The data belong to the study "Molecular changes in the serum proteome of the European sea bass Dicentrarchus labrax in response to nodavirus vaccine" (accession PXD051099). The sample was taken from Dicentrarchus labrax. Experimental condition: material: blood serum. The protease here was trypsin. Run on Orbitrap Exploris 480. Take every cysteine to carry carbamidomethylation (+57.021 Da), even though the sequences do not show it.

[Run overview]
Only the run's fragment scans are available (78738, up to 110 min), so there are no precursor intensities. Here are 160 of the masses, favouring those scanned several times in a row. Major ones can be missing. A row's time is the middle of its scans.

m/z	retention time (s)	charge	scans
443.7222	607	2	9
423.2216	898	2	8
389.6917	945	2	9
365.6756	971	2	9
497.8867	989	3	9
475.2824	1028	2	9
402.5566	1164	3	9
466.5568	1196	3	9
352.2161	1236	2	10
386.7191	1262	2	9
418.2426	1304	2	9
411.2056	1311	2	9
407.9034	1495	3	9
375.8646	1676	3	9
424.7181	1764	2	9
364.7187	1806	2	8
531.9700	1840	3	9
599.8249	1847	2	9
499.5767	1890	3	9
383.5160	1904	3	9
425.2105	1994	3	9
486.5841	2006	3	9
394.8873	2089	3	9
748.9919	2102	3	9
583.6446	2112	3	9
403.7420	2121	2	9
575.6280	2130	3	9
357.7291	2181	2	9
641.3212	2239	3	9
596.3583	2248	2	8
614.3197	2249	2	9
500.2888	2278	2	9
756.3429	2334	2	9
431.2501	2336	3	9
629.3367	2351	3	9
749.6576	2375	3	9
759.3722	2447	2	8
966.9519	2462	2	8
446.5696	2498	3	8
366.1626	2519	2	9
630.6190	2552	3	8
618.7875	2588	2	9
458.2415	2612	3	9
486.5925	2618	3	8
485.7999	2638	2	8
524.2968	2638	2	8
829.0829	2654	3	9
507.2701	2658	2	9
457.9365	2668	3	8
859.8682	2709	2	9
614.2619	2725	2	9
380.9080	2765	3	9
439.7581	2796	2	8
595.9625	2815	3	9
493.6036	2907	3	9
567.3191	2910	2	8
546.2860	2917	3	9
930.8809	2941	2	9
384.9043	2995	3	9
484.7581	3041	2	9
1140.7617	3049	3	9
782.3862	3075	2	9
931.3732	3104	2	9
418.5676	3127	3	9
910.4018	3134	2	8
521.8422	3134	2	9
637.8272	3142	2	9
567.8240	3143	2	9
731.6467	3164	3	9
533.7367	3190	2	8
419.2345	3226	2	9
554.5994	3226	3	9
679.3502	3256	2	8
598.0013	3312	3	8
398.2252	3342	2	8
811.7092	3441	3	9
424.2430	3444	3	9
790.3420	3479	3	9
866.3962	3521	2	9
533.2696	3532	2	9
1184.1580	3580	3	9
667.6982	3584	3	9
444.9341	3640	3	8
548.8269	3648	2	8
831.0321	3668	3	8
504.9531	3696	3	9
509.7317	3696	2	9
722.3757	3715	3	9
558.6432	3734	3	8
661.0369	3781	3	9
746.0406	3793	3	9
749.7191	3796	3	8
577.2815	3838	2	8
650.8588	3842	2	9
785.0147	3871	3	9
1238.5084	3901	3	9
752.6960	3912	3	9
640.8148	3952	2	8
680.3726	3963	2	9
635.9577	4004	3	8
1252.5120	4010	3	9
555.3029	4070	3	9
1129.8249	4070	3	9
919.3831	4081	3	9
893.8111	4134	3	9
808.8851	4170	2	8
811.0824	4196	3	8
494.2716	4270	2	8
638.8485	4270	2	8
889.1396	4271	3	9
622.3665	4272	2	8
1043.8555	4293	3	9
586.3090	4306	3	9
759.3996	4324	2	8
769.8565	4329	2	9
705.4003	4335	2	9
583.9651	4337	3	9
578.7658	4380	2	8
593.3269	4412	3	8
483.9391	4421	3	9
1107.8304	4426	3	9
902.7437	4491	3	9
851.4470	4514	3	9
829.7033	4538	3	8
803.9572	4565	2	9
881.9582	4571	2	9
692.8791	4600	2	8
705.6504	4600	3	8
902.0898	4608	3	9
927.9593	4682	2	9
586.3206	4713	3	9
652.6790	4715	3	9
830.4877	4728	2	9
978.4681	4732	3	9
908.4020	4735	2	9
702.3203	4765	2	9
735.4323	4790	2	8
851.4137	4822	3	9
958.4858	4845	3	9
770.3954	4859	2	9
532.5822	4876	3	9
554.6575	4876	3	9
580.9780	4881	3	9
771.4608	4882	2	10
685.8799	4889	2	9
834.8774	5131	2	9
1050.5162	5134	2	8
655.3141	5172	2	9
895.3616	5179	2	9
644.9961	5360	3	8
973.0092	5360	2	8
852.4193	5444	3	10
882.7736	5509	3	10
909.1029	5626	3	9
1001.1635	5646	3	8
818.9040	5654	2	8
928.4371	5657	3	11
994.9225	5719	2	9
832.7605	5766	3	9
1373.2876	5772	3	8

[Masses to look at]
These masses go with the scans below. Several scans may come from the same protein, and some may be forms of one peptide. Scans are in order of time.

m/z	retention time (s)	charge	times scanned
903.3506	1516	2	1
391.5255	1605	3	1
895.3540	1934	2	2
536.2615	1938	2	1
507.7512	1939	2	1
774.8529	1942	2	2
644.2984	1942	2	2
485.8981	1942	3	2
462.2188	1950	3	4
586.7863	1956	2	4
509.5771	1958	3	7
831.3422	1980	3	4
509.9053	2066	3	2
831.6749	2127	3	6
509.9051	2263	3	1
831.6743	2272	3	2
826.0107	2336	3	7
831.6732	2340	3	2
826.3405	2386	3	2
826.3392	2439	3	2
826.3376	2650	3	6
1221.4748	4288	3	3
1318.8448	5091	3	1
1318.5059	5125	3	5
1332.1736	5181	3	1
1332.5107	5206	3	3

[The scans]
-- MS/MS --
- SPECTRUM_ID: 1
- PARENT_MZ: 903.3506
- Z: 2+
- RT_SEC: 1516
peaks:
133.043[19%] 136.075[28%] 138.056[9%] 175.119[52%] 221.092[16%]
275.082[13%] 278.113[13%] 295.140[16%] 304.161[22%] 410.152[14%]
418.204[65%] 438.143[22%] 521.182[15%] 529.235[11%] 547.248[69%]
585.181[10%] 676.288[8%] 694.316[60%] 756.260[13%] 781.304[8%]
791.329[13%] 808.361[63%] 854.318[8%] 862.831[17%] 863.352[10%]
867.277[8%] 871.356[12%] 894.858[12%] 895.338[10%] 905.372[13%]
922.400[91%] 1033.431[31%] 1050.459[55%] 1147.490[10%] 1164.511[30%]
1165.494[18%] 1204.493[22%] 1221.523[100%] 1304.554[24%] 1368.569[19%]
Best hit: YGGCM(ox)GNQNNFENER
Probability correct: 99%
Source protein: Protein AMBP (LOC127370529, A0A8P4GKL5)
Ions assigned: 1221.523 y10; 922.400 y7; 547.248 y4; 418.204 y3; 808.361 y6; 694.316 y5; 1050.459 y8; 175.119 y1; 1033.431 y8-17; 1164.511 y9; 136.075 imm. Y; 1304.554 y11-64; 304.161 y2; 1204.493 y10-17; 438.143 b4; 1368.569 y11; 133.043 imm. C(cam); 221.092 b2; 521.182 b5-64; 905.372 y7-17; 791.329 y6-17; 275.082 int. GGC; 278.113 b3; 871.356 precursor-64(2+); 529.235 y4-18; 585.181 b5; 867.277 b8-17

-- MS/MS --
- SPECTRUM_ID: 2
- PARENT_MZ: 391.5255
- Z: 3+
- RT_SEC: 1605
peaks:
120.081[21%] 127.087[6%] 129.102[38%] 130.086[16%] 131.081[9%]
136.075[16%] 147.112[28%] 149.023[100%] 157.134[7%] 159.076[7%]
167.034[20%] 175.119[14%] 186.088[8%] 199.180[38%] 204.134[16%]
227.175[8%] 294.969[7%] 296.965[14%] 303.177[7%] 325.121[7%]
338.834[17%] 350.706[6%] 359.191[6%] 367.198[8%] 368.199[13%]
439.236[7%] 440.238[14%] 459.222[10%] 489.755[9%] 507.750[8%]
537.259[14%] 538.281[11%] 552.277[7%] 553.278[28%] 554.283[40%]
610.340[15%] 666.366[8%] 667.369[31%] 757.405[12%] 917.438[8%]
Best hit: TGPCFGLHQR
Probability correct: 99%
Source protein: Protein AMBP (LOC127370529, A0A8P4GKL5)
Ions assigned: 120.081 imm. F; 338.834 y8(3+); 610.340 y5; 175.119 y1; 440.238 y3; 757.405 y6; 459.222 y7(2+); 131.081 a2; 507.750 y8(2+); 917.438 y7; 303.177 y2; 159.076 b2

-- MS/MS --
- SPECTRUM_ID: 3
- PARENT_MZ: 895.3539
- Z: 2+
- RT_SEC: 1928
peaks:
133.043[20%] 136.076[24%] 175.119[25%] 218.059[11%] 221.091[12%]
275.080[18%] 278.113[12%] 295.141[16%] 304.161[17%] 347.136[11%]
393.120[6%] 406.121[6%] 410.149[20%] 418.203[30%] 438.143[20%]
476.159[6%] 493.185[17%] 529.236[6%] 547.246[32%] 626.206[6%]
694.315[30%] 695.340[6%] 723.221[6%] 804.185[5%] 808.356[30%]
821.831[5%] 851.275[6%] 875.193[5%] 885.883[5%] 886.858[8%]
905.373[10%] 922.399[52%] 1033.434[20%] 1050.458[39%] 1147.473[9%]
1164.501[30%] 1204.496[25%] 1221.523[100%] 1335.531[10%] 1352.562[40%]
Relative to scan 1, this peptide measures about 15.99 Da lighter. Shared peaks include that scan's y3, y4, y5, y6, y7, y8, y9 and y10. Shifted by that mass: scan 1's y11 to 1352.562.
Best hit: YGGCMGNQNNFENER
Probability correct: 99%
Source protein: Protein AMBP (LOC127370529, A0A8P4GKL5)
Ions assigned: 1221.523 y10; 922.399 y7; 1352.562 y11; 1050.458 y8; 547.246 y4; 418.203 y3; 808.356 y6; 1164.501 y9; 694.315 y5; 1204.496 y10-17; 175.119 y1; 136.076 imm. Y; 1033.434 y8-17; 438.143 b4; 133.043 imm. C(cam); 410.149 a4; 275.080 int. GGC; 304.161 y2; 278.113 b3; 221.091 b2; 218.059 int. GC; 1335.531 y11-17; 905.373 y7-17; 1147.473 y9-17; 723.221 b7-17; 626.206 b6; 851.275 b8-17; 406.121 int. GGCM; 529.236 y4-18

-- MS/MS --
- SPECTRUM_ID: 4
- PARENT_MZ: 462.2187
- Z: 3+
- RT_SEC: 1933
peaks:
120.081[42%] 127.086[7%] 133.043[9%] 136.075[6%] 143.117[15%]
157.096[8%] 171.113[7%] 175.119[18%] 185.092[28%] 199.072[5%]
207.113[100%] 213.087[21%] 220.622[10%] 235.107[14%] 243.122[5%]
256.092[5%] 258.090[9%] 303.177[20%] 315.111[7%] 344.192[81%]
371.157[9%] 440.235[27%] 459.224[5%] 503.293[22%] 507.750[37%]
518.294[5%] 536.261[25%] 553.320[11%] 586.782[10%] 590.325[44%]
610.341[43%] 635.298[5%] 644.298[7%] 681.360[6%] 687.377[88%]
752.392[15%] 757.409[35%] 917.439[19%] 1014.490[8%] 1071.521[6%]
Compared with scan 2, this peptide measures about 212.08 Da heavier. Recurring here: that scan's y1, y2, y3, y5, y6, y7, y7(2+) and y8(2+). Moved by the same mass: scan 2's b2 to 371.157 (b4 here).
Best hit: PDTGPCFGLHQR
Probability correct: 99%
Source protein: Protein AMBP (LOC127370529, A0A8P4GKL5)
Ions assigned: 610.341 y5; 120.081 imm. F; 507.750 y8(2+); 757.409 y6; 185.092 a2; 440.235 y3; 536.261 y9(2+); 213.087 b2; 303.177 y2; 917.439 y7; 175.119 y1; 143.117 int. GL-28; 553.320 y4; 586.782 y10(2+); 220.622 y3(2+); 133.043 imm. C(cam); 371.157 b4; 258.090 int. PC; 1014.490 y8; 171.113 int. GL; 315.111 int. GPC; 644.298 y11(2+); 1071.521 y9; 635.298 y11-18(2+); 459.224 y7(2+)

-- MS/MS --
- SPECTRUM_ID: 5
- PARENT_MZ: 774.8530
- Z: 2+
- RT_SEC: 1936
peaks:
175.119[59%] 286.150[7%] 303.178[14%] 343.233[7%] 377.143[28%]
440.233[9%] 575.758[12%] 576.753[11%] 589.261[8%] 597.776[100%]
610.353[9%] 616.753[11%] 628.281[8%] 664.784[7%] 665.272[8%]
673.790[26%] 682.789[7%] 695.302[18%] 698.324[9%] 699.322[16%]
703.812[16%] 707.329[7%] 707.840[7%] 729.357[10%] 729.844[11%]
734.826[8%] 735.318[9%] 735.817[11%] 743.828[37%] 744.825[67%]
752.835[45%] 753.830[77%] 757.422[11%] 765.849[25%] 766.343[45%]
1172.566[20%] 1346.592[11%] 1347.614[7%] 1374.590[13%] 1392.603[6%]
Relative to scan 4, this peptide measures about 164.06 Da heavier. The peaks in common include that scan's y1, y2 and y3. Moved by the same mass: scan 4's b2 to 377.143 (b4 here).
Best hit: AAPDTGPCFGLHQR plus a sodium ion in place of a proton (+21.982 Da), site not determined
Probability correct: 90%
Source protein: Protein AMBP (LOC127370529, A0A8P4GKL5)
Ions assigned: 175.119 y1; 766.343 precursor-17(2+); 377.143 b4; 765.849 precursor-18(2+); 1172.566 y10; 695.302 y12-17(2+); 703.812 y12(2+); 303.178 y2; 1374.590 b13; 1346.592 a13; 440.233 y3; 286.150 y2-17

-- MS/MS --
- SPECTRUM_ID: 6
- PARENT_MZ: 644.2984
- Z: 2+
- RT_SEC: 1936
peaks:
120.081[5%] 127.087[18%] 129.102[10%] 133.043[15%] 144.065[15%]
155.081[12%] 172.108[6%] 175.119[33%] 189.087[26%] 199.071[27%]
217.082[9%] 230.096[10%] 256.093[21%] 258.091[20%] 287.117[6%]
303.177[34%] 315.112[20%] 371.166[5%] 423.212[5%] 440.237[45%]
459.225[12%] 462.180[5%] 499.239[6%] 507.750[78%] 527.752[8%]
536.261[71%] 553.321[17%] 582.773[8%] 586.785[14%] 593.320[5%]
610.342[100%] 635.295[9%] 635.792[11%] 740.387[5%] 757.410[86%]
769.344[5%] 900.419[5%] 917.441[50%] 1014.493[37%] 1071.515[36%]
Relative to scan 4, this peptide measures about 97.05 Da lighter. Recurring here: that scan's y6, y7, y7(2+), y8, y8(2+), y9, y9(2+) and y10(2+).
Best hit: DTGPCFGLHQR
Probability correct: 99%
Source protein: Protein AMBP (LOC127370529, A0A8P4GKL5)
Ions assigned: 610.342 y5; 757.410 y6; 507.750 y8(2+); 536.261 y9(2+); 917.441 y7; 440.237 y3; 1014.493 y8; 1071.515 y9; 303.177 y2; 175.119 y1; 199.071 b2-18; 189.087 a2; 256.093 b3-18; 315.112 int. GPC; 258.091 int. PC; 127.087 int. GP-28; 553.321 y4; 133.043 imm. C(cam); 586.785 y10(2+); 459.225 y7(2+); 155.081 int. GP; 635.792 precursor-17(2+); 230.096 int. PC-28; 217.082 b2; 635.295 precursor-18(2+); 527.752 y9-17(2+); 499.239 y8-17(2+); 462.180 int. GPCF; 593.320 y5-17; 740.387 y6-17; 423.212 y3-17; 900.419 y7-17; 120.081 imm. F

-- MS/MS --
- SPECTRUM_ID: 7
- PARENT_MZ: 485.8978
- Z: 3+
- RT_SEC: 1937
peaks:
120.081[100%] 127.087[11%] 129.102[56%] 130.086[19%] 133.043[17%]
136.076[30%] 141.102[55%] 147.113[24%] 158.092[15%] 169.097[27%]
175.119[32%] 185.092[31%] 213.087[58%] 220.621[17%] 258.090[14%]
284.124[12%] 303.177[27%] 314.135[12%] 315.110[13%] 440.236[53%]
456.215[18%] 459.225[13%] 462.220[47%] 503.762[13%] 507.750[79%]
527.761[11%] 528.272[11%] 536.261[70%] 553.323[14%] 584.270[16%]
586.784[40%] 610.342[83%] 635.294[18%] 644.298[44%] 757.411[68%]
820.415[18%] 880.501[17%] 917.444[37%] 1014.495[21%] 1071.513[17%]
Relative to scan 4, the neutral mass is about 71.04 Da heavier. Recurring here: that scan's y7, y7(2+), y8, y8(2+), y9, y9(2+), y10(2+) and y11(2+). Shifted by that mass: that scan's b2 to 284.124 (b3 here).
Best hit: APDTGPCFGLHQR
Probability correct: 99%
Source protein: Protein AMBP (LOC127370529, A0A8P4GKL5)
Ions assigned: 120.081 imm. F; 610.342 y5; 507.750 y8(2+); 536.261 y9(2+); 757.411 y6; 213.087 int. PD; 141.102 a2; 440.236 y3; 462.220 y12(3+); 644.298 y11(2+); 586.784 y10(2+); 917.444 y7; 175.119 y1; 185.092 int. PD-28; 169.097 b2; 303.177 y2; 1014.495 y8; 635.294 y11-18(2+); 220.621 y3(2+); 1071.513 y9; 133.043 imm. C(cam); 158.092 y1-17; 553.323 y4; 258.090 int. PC; 459.225 y7(2+); 315.110 int. GPC; 284.124 b3; 314.135 int. PDT

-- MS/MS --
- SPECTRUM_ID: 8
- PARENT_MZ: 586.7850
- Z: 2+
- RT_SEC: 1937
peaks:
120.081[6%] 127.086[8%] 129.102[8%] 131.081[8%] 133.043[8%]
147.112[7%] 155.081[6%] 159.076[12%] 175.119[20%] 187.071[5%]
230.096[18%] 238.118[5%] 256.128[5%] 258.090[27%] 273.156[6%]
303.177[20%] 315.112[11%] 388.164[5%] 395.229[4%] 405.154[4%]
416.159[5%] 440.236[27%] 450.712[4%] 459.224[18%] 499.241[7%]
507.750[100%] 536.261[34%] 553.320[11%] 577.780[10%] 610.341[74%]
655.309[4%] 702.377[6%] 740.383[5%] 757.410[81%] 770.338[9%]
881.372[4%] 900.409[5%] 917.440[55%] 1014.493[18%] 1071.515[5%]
The same neutral mass as scan 2, at another charge, but 6 min later. Recurring here: that scan's y1, y2, y3, y5, y6, y7, y7(2+) and y8(2+).
Best hit: TGPCFGLHQR
Probability correct: 99%
Source protein: Protein AMBP (LOC127370529, A0A8P4GKL5)
Ions assigned: 507.750 y8(2+); 757.410 y6; 610.341 y5; 917.440 y7; 536.261 y9(2+); 258.090 int. PC; 440.236 y3; 175.119 y1; 303.177 y2; 230.096 int. PC-28; 1014.493 y8; 459.224 y7(2+); 159.076 b2; 315.112 int. GPC; 553.320 y4; 577.780 precursor-18(2+); 127.086 int. GP-28; 131.081 a2; 133.043 imm. C(cam); 499.241 y8-17(2+); 155.081 int. GP; 120.081 imm. F; 256.128 b3; 388.164 a4; 900.409 y7-17; 238.118 b3-18; 740.383 y6-17; 416.159 b4; 1071.515 y9; 450.712 y7-17(2+)

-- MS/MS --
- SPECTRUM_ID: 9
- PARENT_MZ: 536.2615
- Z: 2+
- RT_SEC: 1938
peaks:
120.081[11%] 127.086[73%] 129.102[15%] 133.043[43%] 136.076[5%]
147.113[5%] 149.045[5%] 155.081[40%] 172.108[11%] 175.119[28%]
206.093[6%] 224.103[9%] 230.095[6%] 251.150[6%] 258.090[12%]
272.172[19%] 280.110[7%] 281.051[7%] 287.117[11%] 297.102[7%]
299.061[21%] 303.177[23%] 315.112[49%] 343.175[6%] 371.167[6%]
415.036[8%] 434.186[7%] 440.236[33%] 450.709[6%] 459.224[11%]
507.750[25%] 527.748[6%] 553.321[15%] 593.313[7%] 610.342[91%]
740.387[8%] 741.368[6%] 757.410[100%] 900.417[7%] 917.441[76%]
Relative to scan 2, this peptide measures about 101.05 Da lighter. The peaks in common include that scan's y1, y2, y3, y5, y6, y7, y7(2+) and y8(2+).
Best hit: GPCFGLHQR
Probability correct: 99%
Source protein: Protein AMBP (LOC127370529, A0A8P4GKL5)
Ions assigned: 757.410 y6; 610.342 y5; 917.441 y7; 127.086 a2; 315.112 b3; 133.043 imm. C(cam); 155.081 b2; 440.236 y3; 175.119 y1; 507.750 y8(2+); 303.177 y2; 553.321 y4; 258.090 int. PC; 287.117 a3; 120.081 imm. F; 459.224 y7(2+); 740.387 y6-17; 900.417 y7-17; 297.102 b3-18; 593.313 y5-17; 230.095 int. PC-28; 527.748 precursor-17(2+); 450.709 y7-17(2+); 251.150 int. LH

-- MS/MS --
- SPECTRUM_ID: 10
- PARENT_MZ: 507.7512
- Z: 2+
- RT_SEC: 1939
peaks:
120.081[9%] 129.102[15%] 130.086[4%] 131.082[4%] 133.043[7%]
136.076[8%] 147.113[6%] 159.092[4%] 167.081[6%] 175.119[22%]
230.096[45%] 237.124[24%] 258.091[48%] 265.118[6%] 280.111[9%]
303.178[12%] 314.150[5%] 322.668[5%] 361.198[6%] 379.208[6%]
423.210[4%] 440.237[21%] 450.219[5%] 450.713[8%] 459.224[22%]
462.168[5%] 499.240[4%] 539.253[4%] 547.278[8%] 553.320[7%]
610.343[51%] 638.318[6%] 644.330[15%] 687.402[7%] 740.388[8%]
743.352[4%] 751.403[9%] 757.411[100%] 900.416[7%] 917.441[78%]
Relative to scan 9, this peptide measures about 57.02 Da lighter. The peaks in common include scan 9's y1, y2, y3, y4, y5, y6, y7 and y7(2+). Moved by the same mass: scan 9's b3 to 258.091 (b2 here).
Best hit: PCFGLHQR
Probability correct: 99%
Source protein: Protein AMBP (LOC127370529, A0A8P4GKL5)
Ions assigned: 757.411 y6; 917.441 y7; 610.343 y5; 258.091 b2; 230.096 a2; 459.224 y7(2+); 175.119 y1; 440.237 y3; 303.178 y2; 120.081 imm. F; 450.713 y7-17(2+); 740.388 y6-17; 900.416 y7-17; 553.320 y4; 133.043 imm. C(cam); 379.208 y6(2+); 499.240 precursor-17(2+); 423.210 y3-17

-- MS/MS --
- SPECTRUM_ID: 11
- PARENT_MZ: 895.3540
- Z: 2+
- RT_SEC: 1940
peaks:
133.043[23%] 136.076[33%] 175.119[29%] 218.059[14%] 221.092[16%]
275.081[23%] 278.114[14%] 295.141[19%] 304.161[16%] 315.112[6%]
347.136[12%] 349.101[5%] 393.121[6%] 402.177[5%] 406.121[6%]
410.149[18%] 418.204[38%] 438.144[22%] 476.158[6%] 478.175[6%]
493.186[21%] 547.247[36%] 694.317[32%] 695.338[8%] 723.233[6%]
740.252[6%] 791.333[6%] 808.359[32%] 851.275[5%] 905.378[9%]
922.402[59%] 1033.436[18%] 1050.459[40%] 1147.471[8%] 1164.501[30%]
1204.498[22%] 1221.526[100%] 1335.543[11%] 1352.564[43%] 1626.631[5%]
The same precursor as scan 3 and at about the same time. Recurring here: scan 3's y4, y5, y6, y7, y8, y9, y10 and y11.
Best hit: YGGCMGNQNNFENER
Probability correct: 99%
Source protein: Protein AMBP (LOC127370529, A0A8P4GKL5)
Ions assigned: 1221.526 y10; 922.402 y7; 1352.564 y11; 1050.459 y8; 418.204 y3; 547.247 y4; 136.076 imm. Y; 694.317 y5; 808.359 y6; 1164.501 y9; 175.119 y1; 133.043 imm. C(cam); 275.081 int. GGC; 438.144 b4; 1204.498 y10-17; 410.149 a4; 1033.436 y8-17; 304.161 y2; 221.092 b2; 218.059 int. GC; 278.114 b3; 1335.543 y11-17; 905.378 y7-17; 1147.471 y9-17; 740.252 b7; 791.333 y6-17; 406.121 int. GGCM; 851.275 b8-17; 1626.631 y14; 349.101 int. GCM

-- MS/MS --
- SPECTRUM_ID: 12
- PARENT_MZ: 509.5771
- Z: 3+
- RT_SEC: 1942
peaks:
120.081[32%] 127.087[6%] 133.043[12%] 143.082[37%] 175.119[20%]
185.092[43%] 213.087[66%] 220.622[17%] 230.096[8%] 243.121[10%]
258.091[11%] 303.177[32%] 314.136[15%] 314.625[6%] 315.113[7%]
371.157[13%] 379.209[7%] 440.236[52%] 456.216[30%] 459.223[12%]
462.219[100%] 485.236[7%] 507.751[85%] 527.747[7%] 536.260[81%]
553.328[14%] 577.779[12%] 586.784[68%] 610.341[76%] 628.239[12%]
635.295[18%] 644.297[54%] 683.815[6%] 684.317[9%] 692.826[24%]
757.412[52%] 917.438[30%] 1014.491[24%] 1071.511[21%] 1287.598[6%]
Compared with scan 5, this peptide measures about 21.98 Da lighter. Shared peaks include that scan's y1, y2 and y3. Moved by the same mass, divided by the ion's charge: scan 5's y12(2+) to 692.826.
Best hit: AAPDTGPCFGLHQR
Probability correct: 99%
Source protein: Protein AMBP (LOC127370529, A0A8P4GKL5)
Ions assigned: 462.219 y12(3+); 507.751 y8(2+); 536.260 y9(2+); 610.341 y5; 586.784 y10(2+); 213.087 int. PD; 644.297 y11(2+); 757.412 y6; 440.236 y3; 185.092 int. PD-28; 143.082 b2; 303.177 y2; 120.081 imm. F; 917.438 y7; 1014.491 y8; 692.826 y12(2+); 1071.511 y9; 175.119 y1; 635.295 y11-18(2+); 220.622 y3(2+); 314.136 int. PDT; 371.157 int. PDTG; 459.223 y7(2+); 628.239 int. PDTGPC; 133.043 imm. C(cam); 577.779 y10-18(2+); 258.091 int. PC; 684.317 y12-17(2+); 230.096 int. PC-28; 379.209 y6(2+); 527.747 y9-17(2+); 315.113 int. GPC; 1287.598 y11; 683.815 y12-18(2+)

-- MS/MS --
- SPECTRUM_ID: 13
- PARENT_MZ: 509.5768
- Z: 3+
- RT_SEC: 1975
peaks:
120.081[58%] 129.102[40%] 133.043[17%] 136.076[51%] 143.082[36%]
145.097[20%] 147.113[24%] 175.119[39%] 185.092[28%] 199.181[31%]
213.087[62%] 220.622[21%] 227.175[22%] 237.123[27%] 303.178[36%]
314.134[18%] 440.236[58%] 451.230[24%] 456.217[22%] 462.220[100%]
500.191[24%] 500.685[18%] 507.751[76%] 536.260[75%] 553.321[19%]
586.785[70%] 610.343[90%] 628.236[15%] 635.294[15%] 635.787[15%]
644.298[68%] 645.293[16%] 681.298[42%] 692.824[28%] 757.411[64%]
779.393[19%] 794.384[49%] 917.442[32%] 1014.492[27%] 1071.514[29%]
Same precursor as scan 12. Recurring here: scan 12's y8, y8(2+), y9, y9(2+), y10(2+), y11(2+), y12(2+) and y12(3+).
Best hit: AAPDTGPCFGLHQR
Probability correct: 99%
Source protein: Protein AMBP (LOC127370529, A0A8P4GKL5)
Ions assigned: 462.220 y12(3+); 610.343 y5; 507.751 y8(2+); 536.260 y9(2+); 586.785 y10(2+); 644.298 y11(2+); 757.411 y6; 213.087 int. PD; 120.081 imm. F; 440.236 y3; 175.119 y1; 143.082 b2; 303.178 y2; 917.442 y7; 1071.514 y9; 692.824 y12(2+); 185.092 int. PD-28; 1014.492 y8; 220.622 y3(2+); 553.321 y4; 314.134 int. PDT; 133.043 imm. C(cam); 635.294 y11-18(2+); 635.787 y11-17(2+); 628.236 int. PDTGPC

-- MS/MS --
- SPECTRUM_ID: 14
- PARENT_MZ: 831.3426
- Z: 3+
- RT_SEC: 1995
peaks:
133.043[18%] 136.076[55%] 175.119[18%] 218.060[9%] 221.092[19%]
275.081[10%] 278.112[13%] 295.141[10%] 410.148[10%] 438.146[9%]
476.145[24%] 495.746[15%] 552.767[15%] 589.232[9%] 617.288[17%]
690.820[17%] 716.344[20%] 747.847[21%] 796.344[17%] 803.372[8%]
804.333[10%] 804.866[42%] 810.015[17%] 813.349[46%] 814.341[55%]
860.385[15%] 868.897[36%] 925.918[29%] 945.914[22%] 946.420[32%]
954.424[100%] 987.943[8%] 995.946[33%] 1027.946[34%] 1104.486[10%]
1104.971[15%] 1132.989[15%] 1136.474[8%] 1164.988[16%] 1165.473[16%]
Against scan 1, this peptide measures about 686.32 Da heavier. Shared peaks include that scan's b2, b3, b4 and y1.
Best hit: YGGCM(ox)GNQNNFENERECLQR
Probability correct: 99%
Source protein: Protein AMBP (LOC127370529, A0A8P4GKL5)
Ions assigned: 954.424 y15(2+); 136.076 imm. Y; 804.866 y12(2+); 868.897 y13(2+); 1027.946 y16(2+); 995.946 y16-64(2+); 946.420 y15-17(2+) M+1; 925.918 y14(2+); 945.914 y15-17(2+); 747.847 y11(2+); 221.092 b2; 175.119 y1; 133.043 imm. C(cam); 810.015 precursor-64(3+); 796.344 y12-17(2+); 617.288 y9(2+); 690.820 y10(2+); 1164.988 y19(2+); 1132.989 y19-64(2+); 495.746 y7(2+); 860.385 y13-17(2+); 552.767 y8(2+); 278.112 b3; 410.148 a4; 275.081 int. GGC; 438.146 b4; 218.060 int. GC; 1136.474 y18(2+)

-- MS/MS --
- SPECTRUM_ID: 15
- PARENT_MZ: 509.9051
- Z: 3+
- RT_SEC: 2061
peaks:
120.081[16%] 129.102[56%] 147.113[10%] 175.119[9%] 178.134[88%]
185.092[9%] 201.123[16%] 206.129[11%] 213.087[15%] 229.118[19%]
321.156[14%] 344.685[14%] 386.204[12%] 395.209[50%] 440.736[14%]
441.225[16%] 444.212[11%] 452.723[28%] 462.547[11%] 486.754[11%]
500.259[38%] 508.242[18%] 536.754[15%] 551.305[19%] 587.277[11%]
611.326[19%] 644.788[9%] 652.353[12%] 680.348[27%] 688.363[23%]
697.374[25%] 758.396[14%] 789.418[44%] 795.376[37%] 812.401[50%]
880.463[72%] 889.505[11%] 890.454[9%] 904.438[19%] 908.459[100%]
Compared with scan 12, this peptide measures about 0.98 Da heavier. Shared peaks include that scan's y1. Moved by the same mass, divided by the ion's charge: scan 12's y3 to 441.225, y5 to 611.326, y6 to 758.396, y8(2+) to 508.242, y9(2+) to 536.754.
Best hit: AAPDTGPCFGLHQ(deam)R
Probability correct: 90%
Source protein: Protein AMBP (LOC127370529, A0A8P4GKL5)
Ions assigned: 611.326 y5; 508.242 y8(2+); 120.081 imm. F; 441.225 y3; 536.754 y9(2+); 758.396 y6; 587.277 y10(2+); 462.547 y12(3+); 644.788 y11(2+); 175.119 y1

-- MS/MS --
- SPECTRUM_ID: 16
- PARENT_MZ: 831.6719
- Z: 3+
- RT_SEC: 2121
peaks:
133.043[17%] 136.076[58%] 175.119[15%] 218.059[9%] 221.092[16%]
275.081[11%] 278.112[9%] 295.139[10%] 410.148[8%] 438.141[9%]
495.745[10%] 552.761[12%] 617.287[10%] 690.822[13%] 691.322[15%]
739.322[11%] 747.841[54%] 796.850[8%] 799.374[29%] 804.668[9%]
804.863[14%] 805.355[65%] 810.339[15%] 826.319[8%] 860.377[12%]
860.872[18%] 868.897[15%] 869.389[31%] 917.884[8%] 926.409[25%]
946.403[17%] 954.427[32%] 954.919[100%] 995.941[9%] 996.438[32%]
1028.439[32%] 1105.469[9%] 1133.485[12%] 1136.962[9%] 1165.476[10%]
Against scan 14, the neutral mass is about 0.99 Da heavier. The peaks in common include scan 14's b3, b4, y1, y7(2+), y8(2+), y9(2+), y10(2+) and y11(2+). Shifted by that mass, divided by the ion's charge: that scan's y12(2+) to 805.355, y13(2+) to 869.389, y14(2+) to 926.409, y15(2+) to 954.919, y16(2+) to 1028.439.
Best hit: YGGCM(ox)GNQN(deam)NFENERECLQR
Probability correct: 50%
Competing matches: YGGCM(ox)GN(deam)QNNFENERECLQR 25%; YGGCM(ox)GNQ(deam)NNFENERECLQR 15%; YGGCM(ox)GNQNN(deam)FENERECLQR 10%
Source protein: Protein AMBP (LOC127370529, A0A8P4GKL5)
Ions assigned, assuming the first: 954.919 y15(2+); 805.355 y12(2+); 136.076 imm. Y; 747.841 y11(2+); 1028.439 y16(2+); 996.438 y16-64(2+); 869.389 y13(2+); 926.409 y14(2+); 860.872 y13-17(2+); 946.403 y15-17(2+); 133.043 imm. C(cam); 221.092 b2; 175.119 y1; 691.322 y10(2+) M+1; 810.339 precursor-64(3+); 690.822 y10(2+); 860.377 y13-18(2+); 552.761 y8(2+); 739.322 y11-17(2+); 275.081 int. GGC; 1165.476 y19(2+); 617.287 y9(2+); 495.745 y7(2+); 278.112 b3; 438.141 b4; 218.059 int. GC; 1136.962 y18(2+); 917.884 y14-17(2+); 410.148 a4; 796.850 y12-17(2+)

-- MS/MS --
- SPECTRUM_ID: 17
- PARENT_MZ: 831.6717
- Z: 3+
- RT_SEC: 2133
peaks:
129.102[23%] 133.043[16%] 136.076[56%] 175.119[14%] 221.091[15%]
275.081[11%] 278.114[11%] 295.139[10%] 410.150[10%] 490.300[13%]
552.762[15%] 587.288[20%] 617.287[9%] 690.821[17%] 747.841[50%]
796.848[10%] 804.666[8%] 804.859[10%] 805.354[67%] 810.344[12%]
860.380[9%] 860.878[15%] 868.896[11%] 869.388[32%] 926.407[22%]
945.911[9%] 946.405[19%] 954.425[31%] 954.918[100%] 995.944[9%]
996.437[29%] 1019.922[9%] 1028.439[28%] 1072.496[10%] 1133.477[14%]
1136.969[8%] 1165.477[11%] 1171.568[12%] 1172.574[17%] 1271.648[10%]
Against scan 14, this peptide measures about 0.99 Da heavier. Shared peaks include that scan's b2, b3, y1, y8(2+), y9(2+), y10(2+) and y11(2+). Shifted by that mass, divided by the ion's charge: that scan's y12(2+) to 805.354, y13(2+) to 869.388, y14(2+) to 926.407, y15(2+) to 954.918, y16(2+) to 1028.439.
Best hit: YGGCM(ox)GNQN(deam)NFENERECLQR
Probability correct: 65%
Competing matches: YGGCM(ox)GN(deam)QNNFENERECLQR 15%; YGGCM(ox)GNQ(deam)NNFENERECLQR 10%; YGGCM(ox)GNQNN(deam)FENERECLQR 10%
Source protein: Protein AMBP (LOC127370529, A0A8P4GKL5)
Ions assigned, assuming the first: 954.918 y15(2+); 805.354 y12(2+); 136.076 imm. Y; 747.841 y11(2+); 869.388 y13(2+); 996.437 y16-64(2+); 1028.439 y16(2+); 926.407 y14(2+); 946.405 y15-17(2+); 690.821 y10(2+); 133.043 imm. C(cam); 860.878 y13-17(2+); 221.091 b2; 552.762 y8(2+); 1133.477 y19-64(2+); 175.119 y1; 810.344 precursor-64(3+); 1165.477 y19(2+); 275.081 int. GGC; 278.114 b3; 796.848 y12-17(2+); 617.287 y9(2+); 945.911 y15-18(2+); 860.380 y13-18(2+); 1019.922 y16-17(2+); 1136.969 y18(2+)

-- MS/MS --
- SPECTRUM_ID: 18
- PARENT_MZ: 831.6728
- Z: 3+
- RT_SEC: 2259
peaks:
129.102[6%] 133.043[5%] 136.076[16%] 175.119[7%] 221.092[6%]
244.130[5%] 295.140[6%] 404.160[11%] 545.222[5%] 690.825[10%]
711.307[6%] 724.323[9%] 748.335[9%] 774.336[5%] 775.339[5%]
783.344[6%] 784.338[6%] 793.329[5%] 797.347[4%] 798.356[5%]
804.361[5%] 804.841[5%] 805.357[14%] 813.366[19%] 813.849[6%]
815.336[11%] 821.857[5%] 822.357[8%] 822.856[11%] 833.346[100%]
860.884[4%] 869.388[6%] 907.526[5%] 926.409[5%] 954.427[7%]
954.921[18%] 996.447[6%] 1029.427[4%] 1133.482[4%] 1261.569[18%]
Against scan 14, this peptide measures about 0.99 Da heavier. Recurring here: that scan's b2, y1 and y10(2+). Shifted by that mass, divided by the ion's charge: that scan's y11(2+) to 748.335, y12(2+) to 805.357, y13(2+) to 869.388, y14(2+) to 926.409, y15(2+) to 954.921.
Best hit: YGGCM(ox)GNQNN(deam)FENERECLQR
Probability correct: 75%
Competing matches: YGGCM(ox)GNQNNFEN(deam)ERECLQR 5%; YGGCM(ox)GNQNNFENERECLQ(deam)R 5%
Source protein: Protein AMBP (LOC127370529, A0A8P4GKL5)
Ions assigned, assuming the first: 954.921 y15(2+); 136.076 imm. Y; 805.357 y12(2+); 690.825 y10(2+); 748.335 y11(2+); 175.119 y1; 221.092 b2; 869.388 y13(2+); 926.409 y14(2+); 133.043 imm. C(cam); 860.884 y13-17(2+)

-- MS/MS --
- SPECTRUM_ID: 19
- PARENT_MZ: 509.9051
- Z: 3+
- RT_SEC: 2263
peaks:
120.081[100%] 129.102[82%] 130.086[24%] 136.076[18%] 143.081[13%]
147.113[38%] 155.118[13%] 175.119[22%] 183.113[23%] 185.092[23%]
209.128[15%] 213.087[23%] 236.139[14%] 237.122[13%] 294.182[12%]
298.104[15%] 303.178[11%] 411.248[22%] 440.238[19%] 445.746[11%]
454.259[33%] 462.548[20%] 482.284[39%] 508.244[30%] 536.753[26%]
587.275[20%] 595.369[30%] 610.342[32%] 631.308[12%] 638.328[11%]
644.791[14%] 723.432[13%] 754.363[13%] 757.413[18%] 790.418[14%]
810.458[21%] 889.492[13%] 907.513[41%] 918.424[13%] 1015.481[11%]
Best hit: no confident match

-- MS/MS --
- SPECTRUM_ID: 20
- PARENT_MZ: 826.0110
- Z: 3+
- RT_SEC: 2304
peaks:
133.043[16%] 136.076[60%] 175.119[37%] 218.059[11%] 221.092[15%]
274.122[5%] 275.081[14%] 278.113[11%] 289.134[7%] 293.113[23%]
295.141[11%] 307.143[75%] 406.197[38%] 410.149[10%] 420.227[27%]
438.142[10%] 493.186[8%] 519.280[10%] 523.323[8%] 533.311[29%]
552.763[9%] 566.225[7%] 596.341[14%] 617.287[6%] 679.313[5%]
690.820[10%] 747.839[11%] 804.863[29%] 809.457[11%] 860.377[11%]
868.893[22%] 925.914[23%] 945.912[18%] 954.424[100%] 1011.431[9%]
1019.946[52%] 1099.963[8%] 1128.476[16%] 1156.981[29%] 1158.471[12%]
Relative to scan 14, the neutral mass is about 15.99 Da lighter. Recurring here: that scan's y8(2+), y9(2+), y10(2+), y11(2+), y12(2+), y13(2+), y14(2+) and y15(2+). Moved by the same mass, divided by the ion's charge: scan 14's y16(2+) to 1019.946, y18(2+) to 1128.476, y19(2+) to 1156.981.
Best hit: YGGCMGNQNNFENERECLQR
Probability correct: 99%
Source protein: Protein AMBP (LOC127370529, A0A8P4GKL5)
Ions assigned: 954.424 y15(2+); 136.076 imm. Y; 1019.946 y16(2+); 175.119 y1; 1156.981 y19(2+); 804.863 y12(2+); 925.914 y14(2+); 868.893 y13(2+); 945.912 y15-17(2+); 133.043 imm. C(cam); 1128.476 y18(2+); 221.092 b2; 275.081 int. GGC; 218.059 int. GC; 747.839 y11(2+); 278.113 b3; 860.377 y13-17(2+); 438.142 b4; 410.149 a4; 690.820 y10(2+); 1011.431 y16-17(2+); 552.763 y8(2+); 1099.963 y17(2+); 617.287 y9(2+); 274.122 int. CL

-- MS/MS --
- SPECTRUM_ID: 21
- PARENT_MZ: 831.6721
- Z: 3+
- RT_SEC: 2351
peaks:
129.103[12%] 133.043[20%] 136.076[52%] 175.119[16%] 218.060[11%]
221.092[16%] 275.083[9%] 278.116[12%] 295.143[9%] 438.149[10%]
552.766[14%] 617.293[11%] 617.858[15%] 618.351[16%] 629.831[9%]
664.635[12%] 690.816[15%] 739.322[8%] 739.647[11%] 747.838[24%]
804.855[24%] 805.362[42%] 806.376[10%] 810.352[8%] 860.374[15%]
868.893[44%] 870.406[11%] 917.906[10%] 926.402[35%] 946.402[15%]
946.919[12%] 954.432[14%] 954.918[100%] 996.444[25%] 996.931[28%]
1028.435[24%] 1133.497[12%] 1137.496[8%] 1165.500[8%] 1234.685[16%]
Relative to scan 14, the neutral mass is about 0.99 Da heavier. The peaks in common include scan 14's b4, y1, y8(2+), y9(2+), y10(2+), y11(2+), y12(2+) and y13(2+). Shifted by that mass, divided by the ion's charge: that scan's y14(2+) to 926.402, y15(2+) to 954.918, y16(2+) to 1028.435.
Best hit: YGGCM(ox)GN(deam)QNNFENERECLQR
Probability correct: 85%
Competing matches: YGGCM(ox)GNQN(deam)NFENERECLQR 5%
Source protein: Protein AMBP (LOC127370529, A0A8P4GKL5)
Ions assigned, assuming the first: 954.918 y15(2+); 136.076 imm. Y; 868.893 y13(2+); 805.362 y12(2+) M+1; 926.402 y14(2+); 1028.435 y16(2+); 747.838 y11(2+); 804.855 y12(2+); 133.043 imm. C(cam); 221.092 b2; 175.119 y1; 690.816 y10(2+); 946.402 y15-17(2+); 860.374 y13-17(2+); 552.766 y8(2+); 278.116 b3; 617.293 y9(2+); 218.060 int. GC; 438.149 b4; 917.906 y14-17(2+); 275.083 int. GGC; 739.322 y11-17(2+)

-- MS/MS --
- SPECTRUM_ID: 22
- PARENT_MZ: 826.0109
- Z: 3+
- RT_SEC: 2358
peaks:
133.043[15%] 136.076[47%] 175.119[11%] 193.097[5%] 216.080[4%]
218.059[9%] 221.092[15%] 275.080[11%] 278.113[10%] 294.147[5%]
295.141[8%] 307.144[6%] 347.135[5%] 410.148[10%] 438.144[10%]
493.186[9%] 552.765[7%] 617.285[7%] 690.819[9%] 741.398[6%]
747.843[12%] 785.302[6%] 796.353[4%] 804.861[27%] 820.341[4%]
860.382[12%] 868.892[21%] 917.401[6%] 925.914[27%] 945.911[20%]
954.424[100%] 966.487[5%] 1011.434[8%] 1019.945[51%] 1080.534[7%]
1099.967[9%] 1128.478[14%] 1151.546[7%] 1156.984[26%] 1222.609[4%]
Same precursor as scan 20. Shared peaks include that scan's y12(2+), y13(2+), y14(2+), y15(2+), y16(2+), y17(2+), y18(2+) and y19(2+).
Best hit: YGGCMGNQNNFENERECLQR
Probability correct: 99%
Source protein: Protein AMBP (LOC127370529, A0A8P4GKL5)
Ions assigned: 954.424 y15(2+); 1019.945 y16(2+); 136.076 imm. Y; 925.914 y14(2+); 804.861 y12(2+); 1156.984 y19(2+); 868.892 y13(2+); 945.911 y15-17(2+); 133.043 imm. C(cam); 221.092 b2; 1128.478 y18(2+); 747.843 y11(2+); 860.382 y13-17(2+); 275.080 int. GGC; 175.119 y1; 278.113 b3; 438.144 b4; 410.148 a4; 1099.967 y17(2+); 218.059 int. GC; 690.819 y10(2+); 1011.434 y16-17(2+); 617.285 y9(2+); 552.765 y8(2+); 917.401 y14-17(2+); 193.097 a2; 796.353 y12-17(2+); 820.341 precursor-17(3+)

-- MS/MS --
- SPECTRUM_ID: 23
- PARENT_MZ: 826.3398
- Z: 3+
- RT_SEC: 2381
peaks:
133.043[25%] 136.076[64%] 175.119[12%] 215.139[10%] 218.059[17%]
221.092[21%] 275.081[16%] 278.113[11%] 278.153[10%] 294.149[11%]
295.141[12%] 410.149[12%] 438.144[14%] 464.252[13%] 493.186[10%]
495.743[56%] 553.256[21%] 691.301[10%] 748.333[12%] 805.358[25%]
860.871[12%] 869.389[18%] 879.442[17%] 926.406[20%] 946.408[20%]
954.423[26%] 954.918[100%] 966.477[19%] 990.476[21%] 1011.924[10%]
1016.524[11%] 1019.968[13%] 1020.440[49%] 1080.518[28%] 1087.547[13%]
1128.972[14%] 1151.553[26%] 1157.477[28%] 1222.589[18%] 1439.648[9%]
Against scan 20, the neutral mass is about 0.99 Da heavier. Shared peaks include scan 20's b2, b3, b4 and y1. Shifted by that mass, divided by the ion's charge: that scan's y8(2+) to 553.256, y11(2+) to 748.333, y12(2+) to 805.358, y13(2+) to 869.389, y14(2+) to 926.406.
Best hit: YGGCMGNQNNFEN(deam)ERECLQR
Probability correct: 98%
Source protein: Protein AMBP (LOC127370529, A0A8P4GKL5)
Ions assigned: 954.918 y15(2+); 136.076 imm. Y; 495.743 y7(2+); 1020.440 y16(2+); 1157.477 y19(2+); 133.043 imm. C(cam); 805.358 y12(2+); 990.476 y7; 553.256 y8(2+); 221.092 b2; 926.406 y14(2+); 946.408 y15-17(2+); 869.389 y13(2+); 218.059 int. GC; 275.081 int. GGC; 1128.972 y18(2+); 438.144 b4; 175.119 y1; 748.333 y11(2+); 410.149 a4; 860.871 y13-17(2+); 278.113 b3; 1011.924 y16-17(2+)

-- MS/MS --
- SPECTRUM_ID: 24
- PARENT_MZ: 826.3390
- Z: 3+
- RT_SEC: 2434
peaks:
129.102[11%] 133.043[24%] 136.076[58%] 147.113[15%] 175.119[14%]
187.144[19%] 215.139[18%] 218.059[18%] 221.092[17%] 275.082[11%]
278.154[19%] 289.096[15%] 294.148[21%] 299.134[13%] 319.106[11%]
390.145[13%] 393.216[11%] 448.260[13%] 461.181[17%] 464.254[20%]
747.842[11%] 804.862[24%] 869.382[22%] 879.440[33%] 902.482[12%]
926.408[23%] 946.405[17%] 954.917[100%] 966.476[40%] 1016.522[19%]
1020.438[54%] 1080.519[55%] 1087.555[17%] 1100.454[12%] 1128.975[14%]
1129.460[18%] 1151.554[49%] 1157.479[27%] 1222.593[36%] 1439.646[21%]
The same precursor as scan 23. A modification may sit on another residue here, which would move the fragments between the two sites. Shared peaks include scan 23's b2, y1, y13(2+), y14(2+), y15(2+), y16(2+) and y19(2+).
Best hit: YGGCMGNQ(deam)NNFENERECLQR
Probability correct: 80%
Competing matches: YGGCMGN(deam)QNNFENERECLQR 10%; YGGCMGNQN(deam)NFENERECLQR 5%
Source protein: Protein AMBP (LOC127370529, A0A8P4GKL5)
Ions assigned, assuming the first: 954.917 y15(2+); 136.076 imm. Y; 1020.438 y16(2+); 1157.479 y19(2+); 804.862 y12(2+); 133.043 imm. C(cam); 926.408 y14(2+); 869.382 y13(2+); 218.059 int. GC; 221.092 b2; 946.405 y15-17(2+); 175.119 y1; 1100.454 y17(2+); 747.842 y11(2+); 275.082 int. GGC

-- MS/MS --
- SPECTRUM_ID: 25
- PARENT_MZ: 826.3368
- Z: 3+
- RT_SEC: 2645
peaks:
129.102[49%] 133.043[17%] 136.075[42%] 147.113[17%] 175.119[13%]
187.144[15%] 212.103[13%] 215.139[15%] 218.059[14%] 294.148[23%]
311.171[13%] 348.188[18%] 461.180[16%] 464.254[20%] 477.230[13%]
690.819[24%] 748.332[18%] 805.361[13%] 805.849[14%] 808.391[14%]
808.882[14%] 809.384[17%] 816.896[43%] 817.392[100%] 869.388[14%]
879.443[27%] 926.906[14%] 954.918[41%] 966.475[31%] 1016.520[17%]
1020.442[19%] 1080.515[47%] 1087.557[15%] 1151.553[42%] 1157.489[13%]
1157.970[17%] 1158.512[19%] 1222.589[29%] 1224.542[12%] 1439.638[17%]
Same precursor as scan 23, but 4 min later. A modification may sit on another residue here, which would move the fragments between the two sites. Shared peaks include that scan's y1, y11(2+), y12(2+), y13(2+), y15(2+), y16(2+) and y19(2+).
Best hit: YGGCMGNQNN(deam)FENERECLQR
Probability correct: 70%
Competing matches: YGGCMGNQNNFENERECLQ(deam)R 5%; YGGCMGNQNNFEN(deam)ERECLQR 5%
Source protein: Protein AMBP (LOC127370529, A0A8P4GKL5)
Ions assigned, assuming the first: 136.075 imm. Y; 954.918 y15(2+); 690.819 y10(2+); 1020.442 y16(2+); 748.332 y11(2+); 133.043 imm. C(cam); 869.388 y13(2+); 1157.489 y19(2+); 805.361 y12(2+); 175.119 y1

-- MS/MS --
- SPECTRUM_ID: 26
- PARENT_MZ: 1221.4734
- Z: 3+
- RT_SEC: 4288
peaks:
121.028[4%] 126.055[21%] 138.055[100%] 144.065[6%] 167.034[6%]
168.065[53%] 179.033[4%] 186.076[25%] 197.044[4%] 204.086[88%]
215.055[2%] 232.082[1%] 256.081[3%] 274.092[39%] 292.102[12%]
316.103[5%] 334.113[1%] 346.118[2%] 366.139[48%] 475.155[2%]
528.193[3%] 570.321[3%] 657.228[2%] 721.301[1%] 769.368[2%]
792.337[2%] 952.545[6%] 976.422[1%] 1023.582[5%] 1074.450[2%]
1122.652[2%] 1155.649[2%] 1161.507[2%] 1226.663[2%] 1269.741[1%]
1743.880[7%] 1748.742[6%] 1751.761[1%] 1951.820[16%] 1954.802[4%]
Best hit: YFYN(HexNAc4Hex5NeuAc1)SSSMSCEVFK
Probability correct: 90%
Source protein: Protein AMBP (LOC127370529, A0A8P4GKL5)
Ions assigned: 138.055 oxonium HexNAc fragment; 204.086 oxonium HexNAc; 168.065 oxonium HexNAc-2H2O; 366.139 oxonium HexHexNAc; 274.092 oxonium NeuAc-H2O; 186.076 oxonium HexNAc-H2O; 1951.820 Y1; 292.102 oxonium NeuAc; 144.065 oxonium HexNAc fragment; 1748.742 Y0; 528.193 oxonium Hex2HexNAc; 769.368 y6; 657.228 oxonium HexHexNAcNeuAc; 1161.507 y10; 1074.450 y9; 976.422 Y1(2+)

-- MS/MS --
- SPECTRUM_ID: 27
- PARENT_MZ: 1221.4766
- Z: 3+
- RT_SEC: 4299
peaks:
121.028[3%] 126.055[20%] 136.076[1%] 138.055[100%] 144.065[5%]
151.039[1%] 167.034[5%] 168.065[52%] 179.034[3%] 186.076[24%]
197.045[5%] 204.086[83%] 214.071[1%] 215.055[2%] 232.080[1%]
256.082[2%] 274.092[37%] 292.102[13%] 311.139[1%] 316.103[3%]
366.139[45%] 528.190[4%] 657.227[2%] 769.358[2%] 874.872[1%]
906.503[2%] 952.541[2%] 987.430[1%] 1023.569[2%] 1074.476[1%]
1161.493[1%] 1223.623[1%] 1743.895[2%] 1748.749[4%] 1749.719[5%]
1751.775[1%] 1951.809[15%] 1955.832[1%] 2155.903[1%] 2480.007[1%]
Best hit: YFYN(HexNAc4Hex5NeuAc1)SSSMSCEVFK
Probability correct: 90%
Source protein: Protein AMBP (LOC127370529, A0A8P4GKL5)
Ions assigned: 138.055 oxonium HexNAc fragment; 204.086 oxonium HexNAc; 168.065 oxonium HexNAc-2H2O; 366.139 oxonium HexHexNAc; 274.092 oxonium NeuAc-H2O; 186.076 oxonium HexNAc-H2O; 1951.809 Y1; 292.102 oxonium NeuAc; 144.065 oxonium HexNAc fragment; 1748.749 Y0; 528.190 oxonium Hex2HexNAc; 769.358 y6; 311.139 b2; 1161.493 y10; 874.872 Y0(2+); 987.430 y8; 136.076 imm. Y

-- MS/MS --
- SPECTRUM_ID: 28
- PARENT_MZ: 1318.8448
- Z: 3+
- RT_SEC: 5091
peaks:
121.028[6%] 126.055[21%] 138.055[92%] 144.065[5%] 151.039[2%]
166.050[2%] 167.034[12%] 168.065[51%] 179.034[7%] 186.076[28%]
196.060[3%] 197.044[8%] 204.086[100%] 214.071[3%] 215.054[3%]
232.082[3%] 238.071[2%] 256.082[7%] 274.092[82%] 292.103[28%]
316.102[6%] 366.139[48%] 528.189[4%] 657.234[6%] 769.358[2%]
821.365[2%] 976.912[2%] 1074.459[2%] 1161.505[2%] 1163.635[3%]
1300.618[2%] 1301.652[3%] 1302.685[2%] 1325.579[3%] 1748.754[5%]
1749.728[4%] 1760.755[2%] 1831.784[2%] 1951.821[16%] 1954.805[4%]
Best hit: YFYN(HexNAc4Hex5NeuAc2)SSSMSCEVFK as its M+1 isotope
Probability correct: 90%
Source protein: Protein AMBP (LOC127370529, A0A8P4GKL5)
Ions assigned: 204.086 oxonium HexNAc; 138.055 oxonium HexNAc fragment; 274.092 oxonium NeuAc-H2O; 168.065 oxonium HexNAc-2H2O; 366.139 oxonium HexHexNAc; 292.103 oxonium NeuAc; 186.076 oxonium HexNAc-H2O; 1951.821 Y1; 657.234 oxonium HexHexNAcNeuAc; 144.065 oxonium HexNAc fragment; 1748.754 Y0; 528.189 oxonium Hex2HexNAc; 1074.459 y9; 769.358 y6; 1161.505 y10

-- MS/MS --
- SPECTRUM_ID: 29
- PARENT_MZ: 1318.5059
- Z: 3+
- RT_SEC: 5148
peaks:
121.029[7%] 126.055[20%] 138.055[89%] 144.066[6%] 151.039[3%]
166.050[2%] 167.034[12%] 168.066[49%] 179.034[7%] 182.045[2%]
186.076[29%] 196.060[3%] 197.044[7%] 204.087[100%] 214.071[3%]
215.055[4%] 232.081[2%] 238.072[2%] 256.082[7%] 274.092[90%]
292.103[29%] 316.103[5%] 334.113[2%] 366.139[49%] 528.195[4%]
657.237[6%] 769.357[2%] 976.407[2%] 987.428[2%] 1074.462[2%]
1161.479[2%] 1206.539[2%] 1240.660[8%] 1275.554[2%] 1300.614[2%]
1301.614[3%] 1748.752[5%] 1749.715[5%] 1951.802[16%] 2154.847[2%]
Best hit: YFYN(HexNAc4Hex5NeuAc2)SSSMSCEVFK
Probability correct: 90%
Source protein: Protein AMBP (LOC127370529, A0A8P4GKL5)
Ions assigned: 204.087 oxonium HexNAc; 274.092 oxonium NeuAc-H2O; 138.055 oxonium HexNAc fragment; 168.066 oxonium HexNAc-2H2O; 366.139 oxonium HexHexNAc; 292.103 oxonium NeuAc; 186.076 oxonium HexNAc-H2O; 1951.802 Y1; 144.066 oxonium HexNAc fragment; 657.237 oxonium HexHexNAcNeuAc; 1748.752 Y0; 528.195 oxonium Hex2HexNAc; 769.357 y6; 1074.462 y9; 987.428 y8; 976.407 Y1(2+)

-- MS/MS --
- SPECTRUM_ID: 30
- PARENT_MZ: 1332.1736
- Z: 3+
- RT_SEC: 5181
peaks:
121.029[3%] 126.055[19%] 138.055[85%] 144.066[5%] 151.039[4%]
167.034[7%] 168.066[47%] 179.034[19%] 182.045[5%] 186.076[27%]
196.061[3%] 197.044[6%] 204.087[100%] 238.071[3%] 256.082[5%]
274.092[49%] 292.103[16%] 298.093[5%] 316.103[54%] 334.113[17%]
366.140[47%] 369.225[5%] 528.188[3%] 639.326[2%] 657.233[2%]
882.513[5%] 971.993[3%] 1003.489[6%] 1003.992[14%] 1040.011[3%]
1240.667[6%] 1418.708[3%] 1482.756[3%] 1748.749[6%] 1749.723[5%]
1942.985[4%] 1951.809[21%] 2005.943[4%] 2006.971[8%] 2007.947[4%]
Best hit: no peptide assigned

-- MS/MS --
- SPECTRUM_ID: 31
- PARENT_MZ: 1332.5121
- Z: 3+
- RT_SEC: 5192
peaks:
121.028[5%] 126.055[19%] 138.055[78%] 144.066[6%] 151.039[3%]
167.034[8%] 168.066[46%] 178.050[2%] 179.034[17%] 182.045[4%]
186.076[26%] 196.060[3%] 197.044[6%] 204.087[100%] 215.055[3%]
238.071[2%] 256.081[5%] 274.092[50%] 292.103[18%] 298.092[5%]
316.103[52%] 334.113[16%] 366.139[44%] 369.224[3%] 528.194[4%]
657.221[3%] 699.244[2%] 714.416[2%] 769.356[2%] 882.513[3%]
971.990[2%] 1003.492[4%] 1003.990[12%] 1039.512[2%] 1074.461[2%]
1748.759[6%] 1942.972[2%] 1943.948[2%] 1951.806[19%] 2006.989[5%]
Best hit: no confident match

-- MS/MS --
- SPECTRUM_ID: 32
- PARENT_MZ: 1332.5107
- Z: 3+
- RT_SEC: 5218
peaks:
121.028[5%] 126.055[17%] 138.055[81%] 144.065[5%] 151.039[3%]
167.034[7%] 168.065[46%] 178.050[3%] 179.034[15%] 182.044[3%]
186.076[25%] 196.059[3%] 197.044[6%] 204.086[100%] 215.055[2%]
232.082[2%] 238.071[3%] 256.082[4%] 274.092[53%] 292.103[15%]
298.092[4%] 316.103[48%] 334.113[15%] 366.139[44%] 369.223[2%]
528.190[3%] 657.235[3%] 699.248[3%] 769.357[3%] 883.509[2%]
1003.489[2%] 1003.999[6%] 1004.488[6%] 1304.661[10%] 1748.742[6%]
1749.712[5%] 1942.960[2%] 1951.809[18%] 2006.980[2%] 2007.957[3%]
Best hit: no reliable match

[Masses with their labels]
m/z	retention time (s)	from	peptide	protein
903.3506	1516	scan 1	YGGCM(ox)GNQNNFENER	Protein AMBP (A0A8P4GKL5)
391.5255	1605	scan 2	TGPCFGLHQR	Protein AMBP (A0A8P4GKL5)
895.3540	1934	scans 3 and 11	YGGCMGNQNNFENER	Protein AMBP (A0A8P4GKL5)
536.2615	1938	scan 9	GPCFGLHQR	Protein AMBP (A0A8P4GKL5)
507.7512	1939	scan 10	PCFGLHQR	Protein AMBP (A0A8P4GKL5)
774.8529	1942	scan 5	AAPDTGPCFGLHQR plus a sodium ion in place of a proton (+21.982 Da), site not determined	Protein AMBP (A0A8P4GKL5)
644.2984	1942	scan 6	DTGPCFGLHQR	Protein AMBP (A0A8P4GKL5)
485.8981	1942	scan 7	APDTGPCFGLHQR	Protein AMBP (A0A8P4GKL5)
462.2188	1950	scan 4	PDTGPCFGLHQR	Protein AMBP (A0A8P4GKL5)
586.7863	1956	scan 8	TGPCFGLHQR	Protein AMBP (A0A8P4GKL5)
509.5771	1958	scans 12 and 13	AAPDTGPCFGLHQR	Protein AMBP (A0A8P4GKL5)
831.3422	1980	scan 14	YGGCM(ox)GNQNNFENERECLQR	Protein AMBP (A0A8P4GKL5)
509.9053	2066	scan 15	AAPDTGPCFGLHQ(deam)R	Protein AMBP (A0A8P4GKL5)
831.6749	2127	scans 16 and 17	YGGCM(ox)GNQN(deam)NFENERECLQR (site uncertain)	Protein AMBP (A0A8P4GKL5)
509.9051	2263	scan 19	not assigned	-
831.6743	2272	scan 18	YGGCM(ox)GNQNN(deam)FENERECLQR (site uncertain)	Protein AMBP (A0A8P4GKL5)
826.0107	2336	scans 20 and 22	YGGCMGNQNNFENERECLQR	Protein AMBP (A0A8P4GKL5)
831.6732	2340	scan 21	YGGCM(ox)GN(deam)QNNFENERECLQR (site uncertain)	Protein AMBP (A0A8P4GKL5)
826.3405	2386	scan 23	YGGCMGNQNNFEN(deam)ERECLQR	Protein AMBP (A0A8P4GKL5)
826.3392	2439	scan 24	YGGCMGNQ(deam)NNFENERECLQR (site uncertain)	Protein AMBP (A0A8P4GKL5)
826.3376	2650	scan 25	YGGCMGNQNN(deam)FENERECLQR (site uncertain)	Protein AMBP (A0A8P4GKL5)
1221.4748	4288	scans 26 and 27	YFYN(HexNAc4Hex5NeuAc1)SSSMSCEVFK	Protein AMBP (A0A8P4GKL5)
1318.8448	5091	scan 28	YFYN(HexNAc4Hex5NeuAc2)SSSMSCEVFK as its M+1 isotope	Protein AMBP (A0A8P4GKL5)
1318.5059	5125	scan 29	YFYN(HexNAc4Hex5NeuAc2)SSSMSCEVFK	Protein AMBP (A0A8P4GKL5)
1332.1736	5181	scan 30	not assigned	-
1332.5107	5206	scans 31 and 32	not assigned	-

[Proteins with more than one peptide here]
- Scans 1, 2, 3, 4, 5, 6, 7, 8, 9, 10, 11, 12, 13, 14, 15, 16, 17, 18, 20, 21, 22, 23, 24, 25, 26, 27, 28 and 29: 10 peptides of Protein AMBP (LOC127370529, A0A8P4GKL5). These scans cover residues 239-286 of its 356 residues.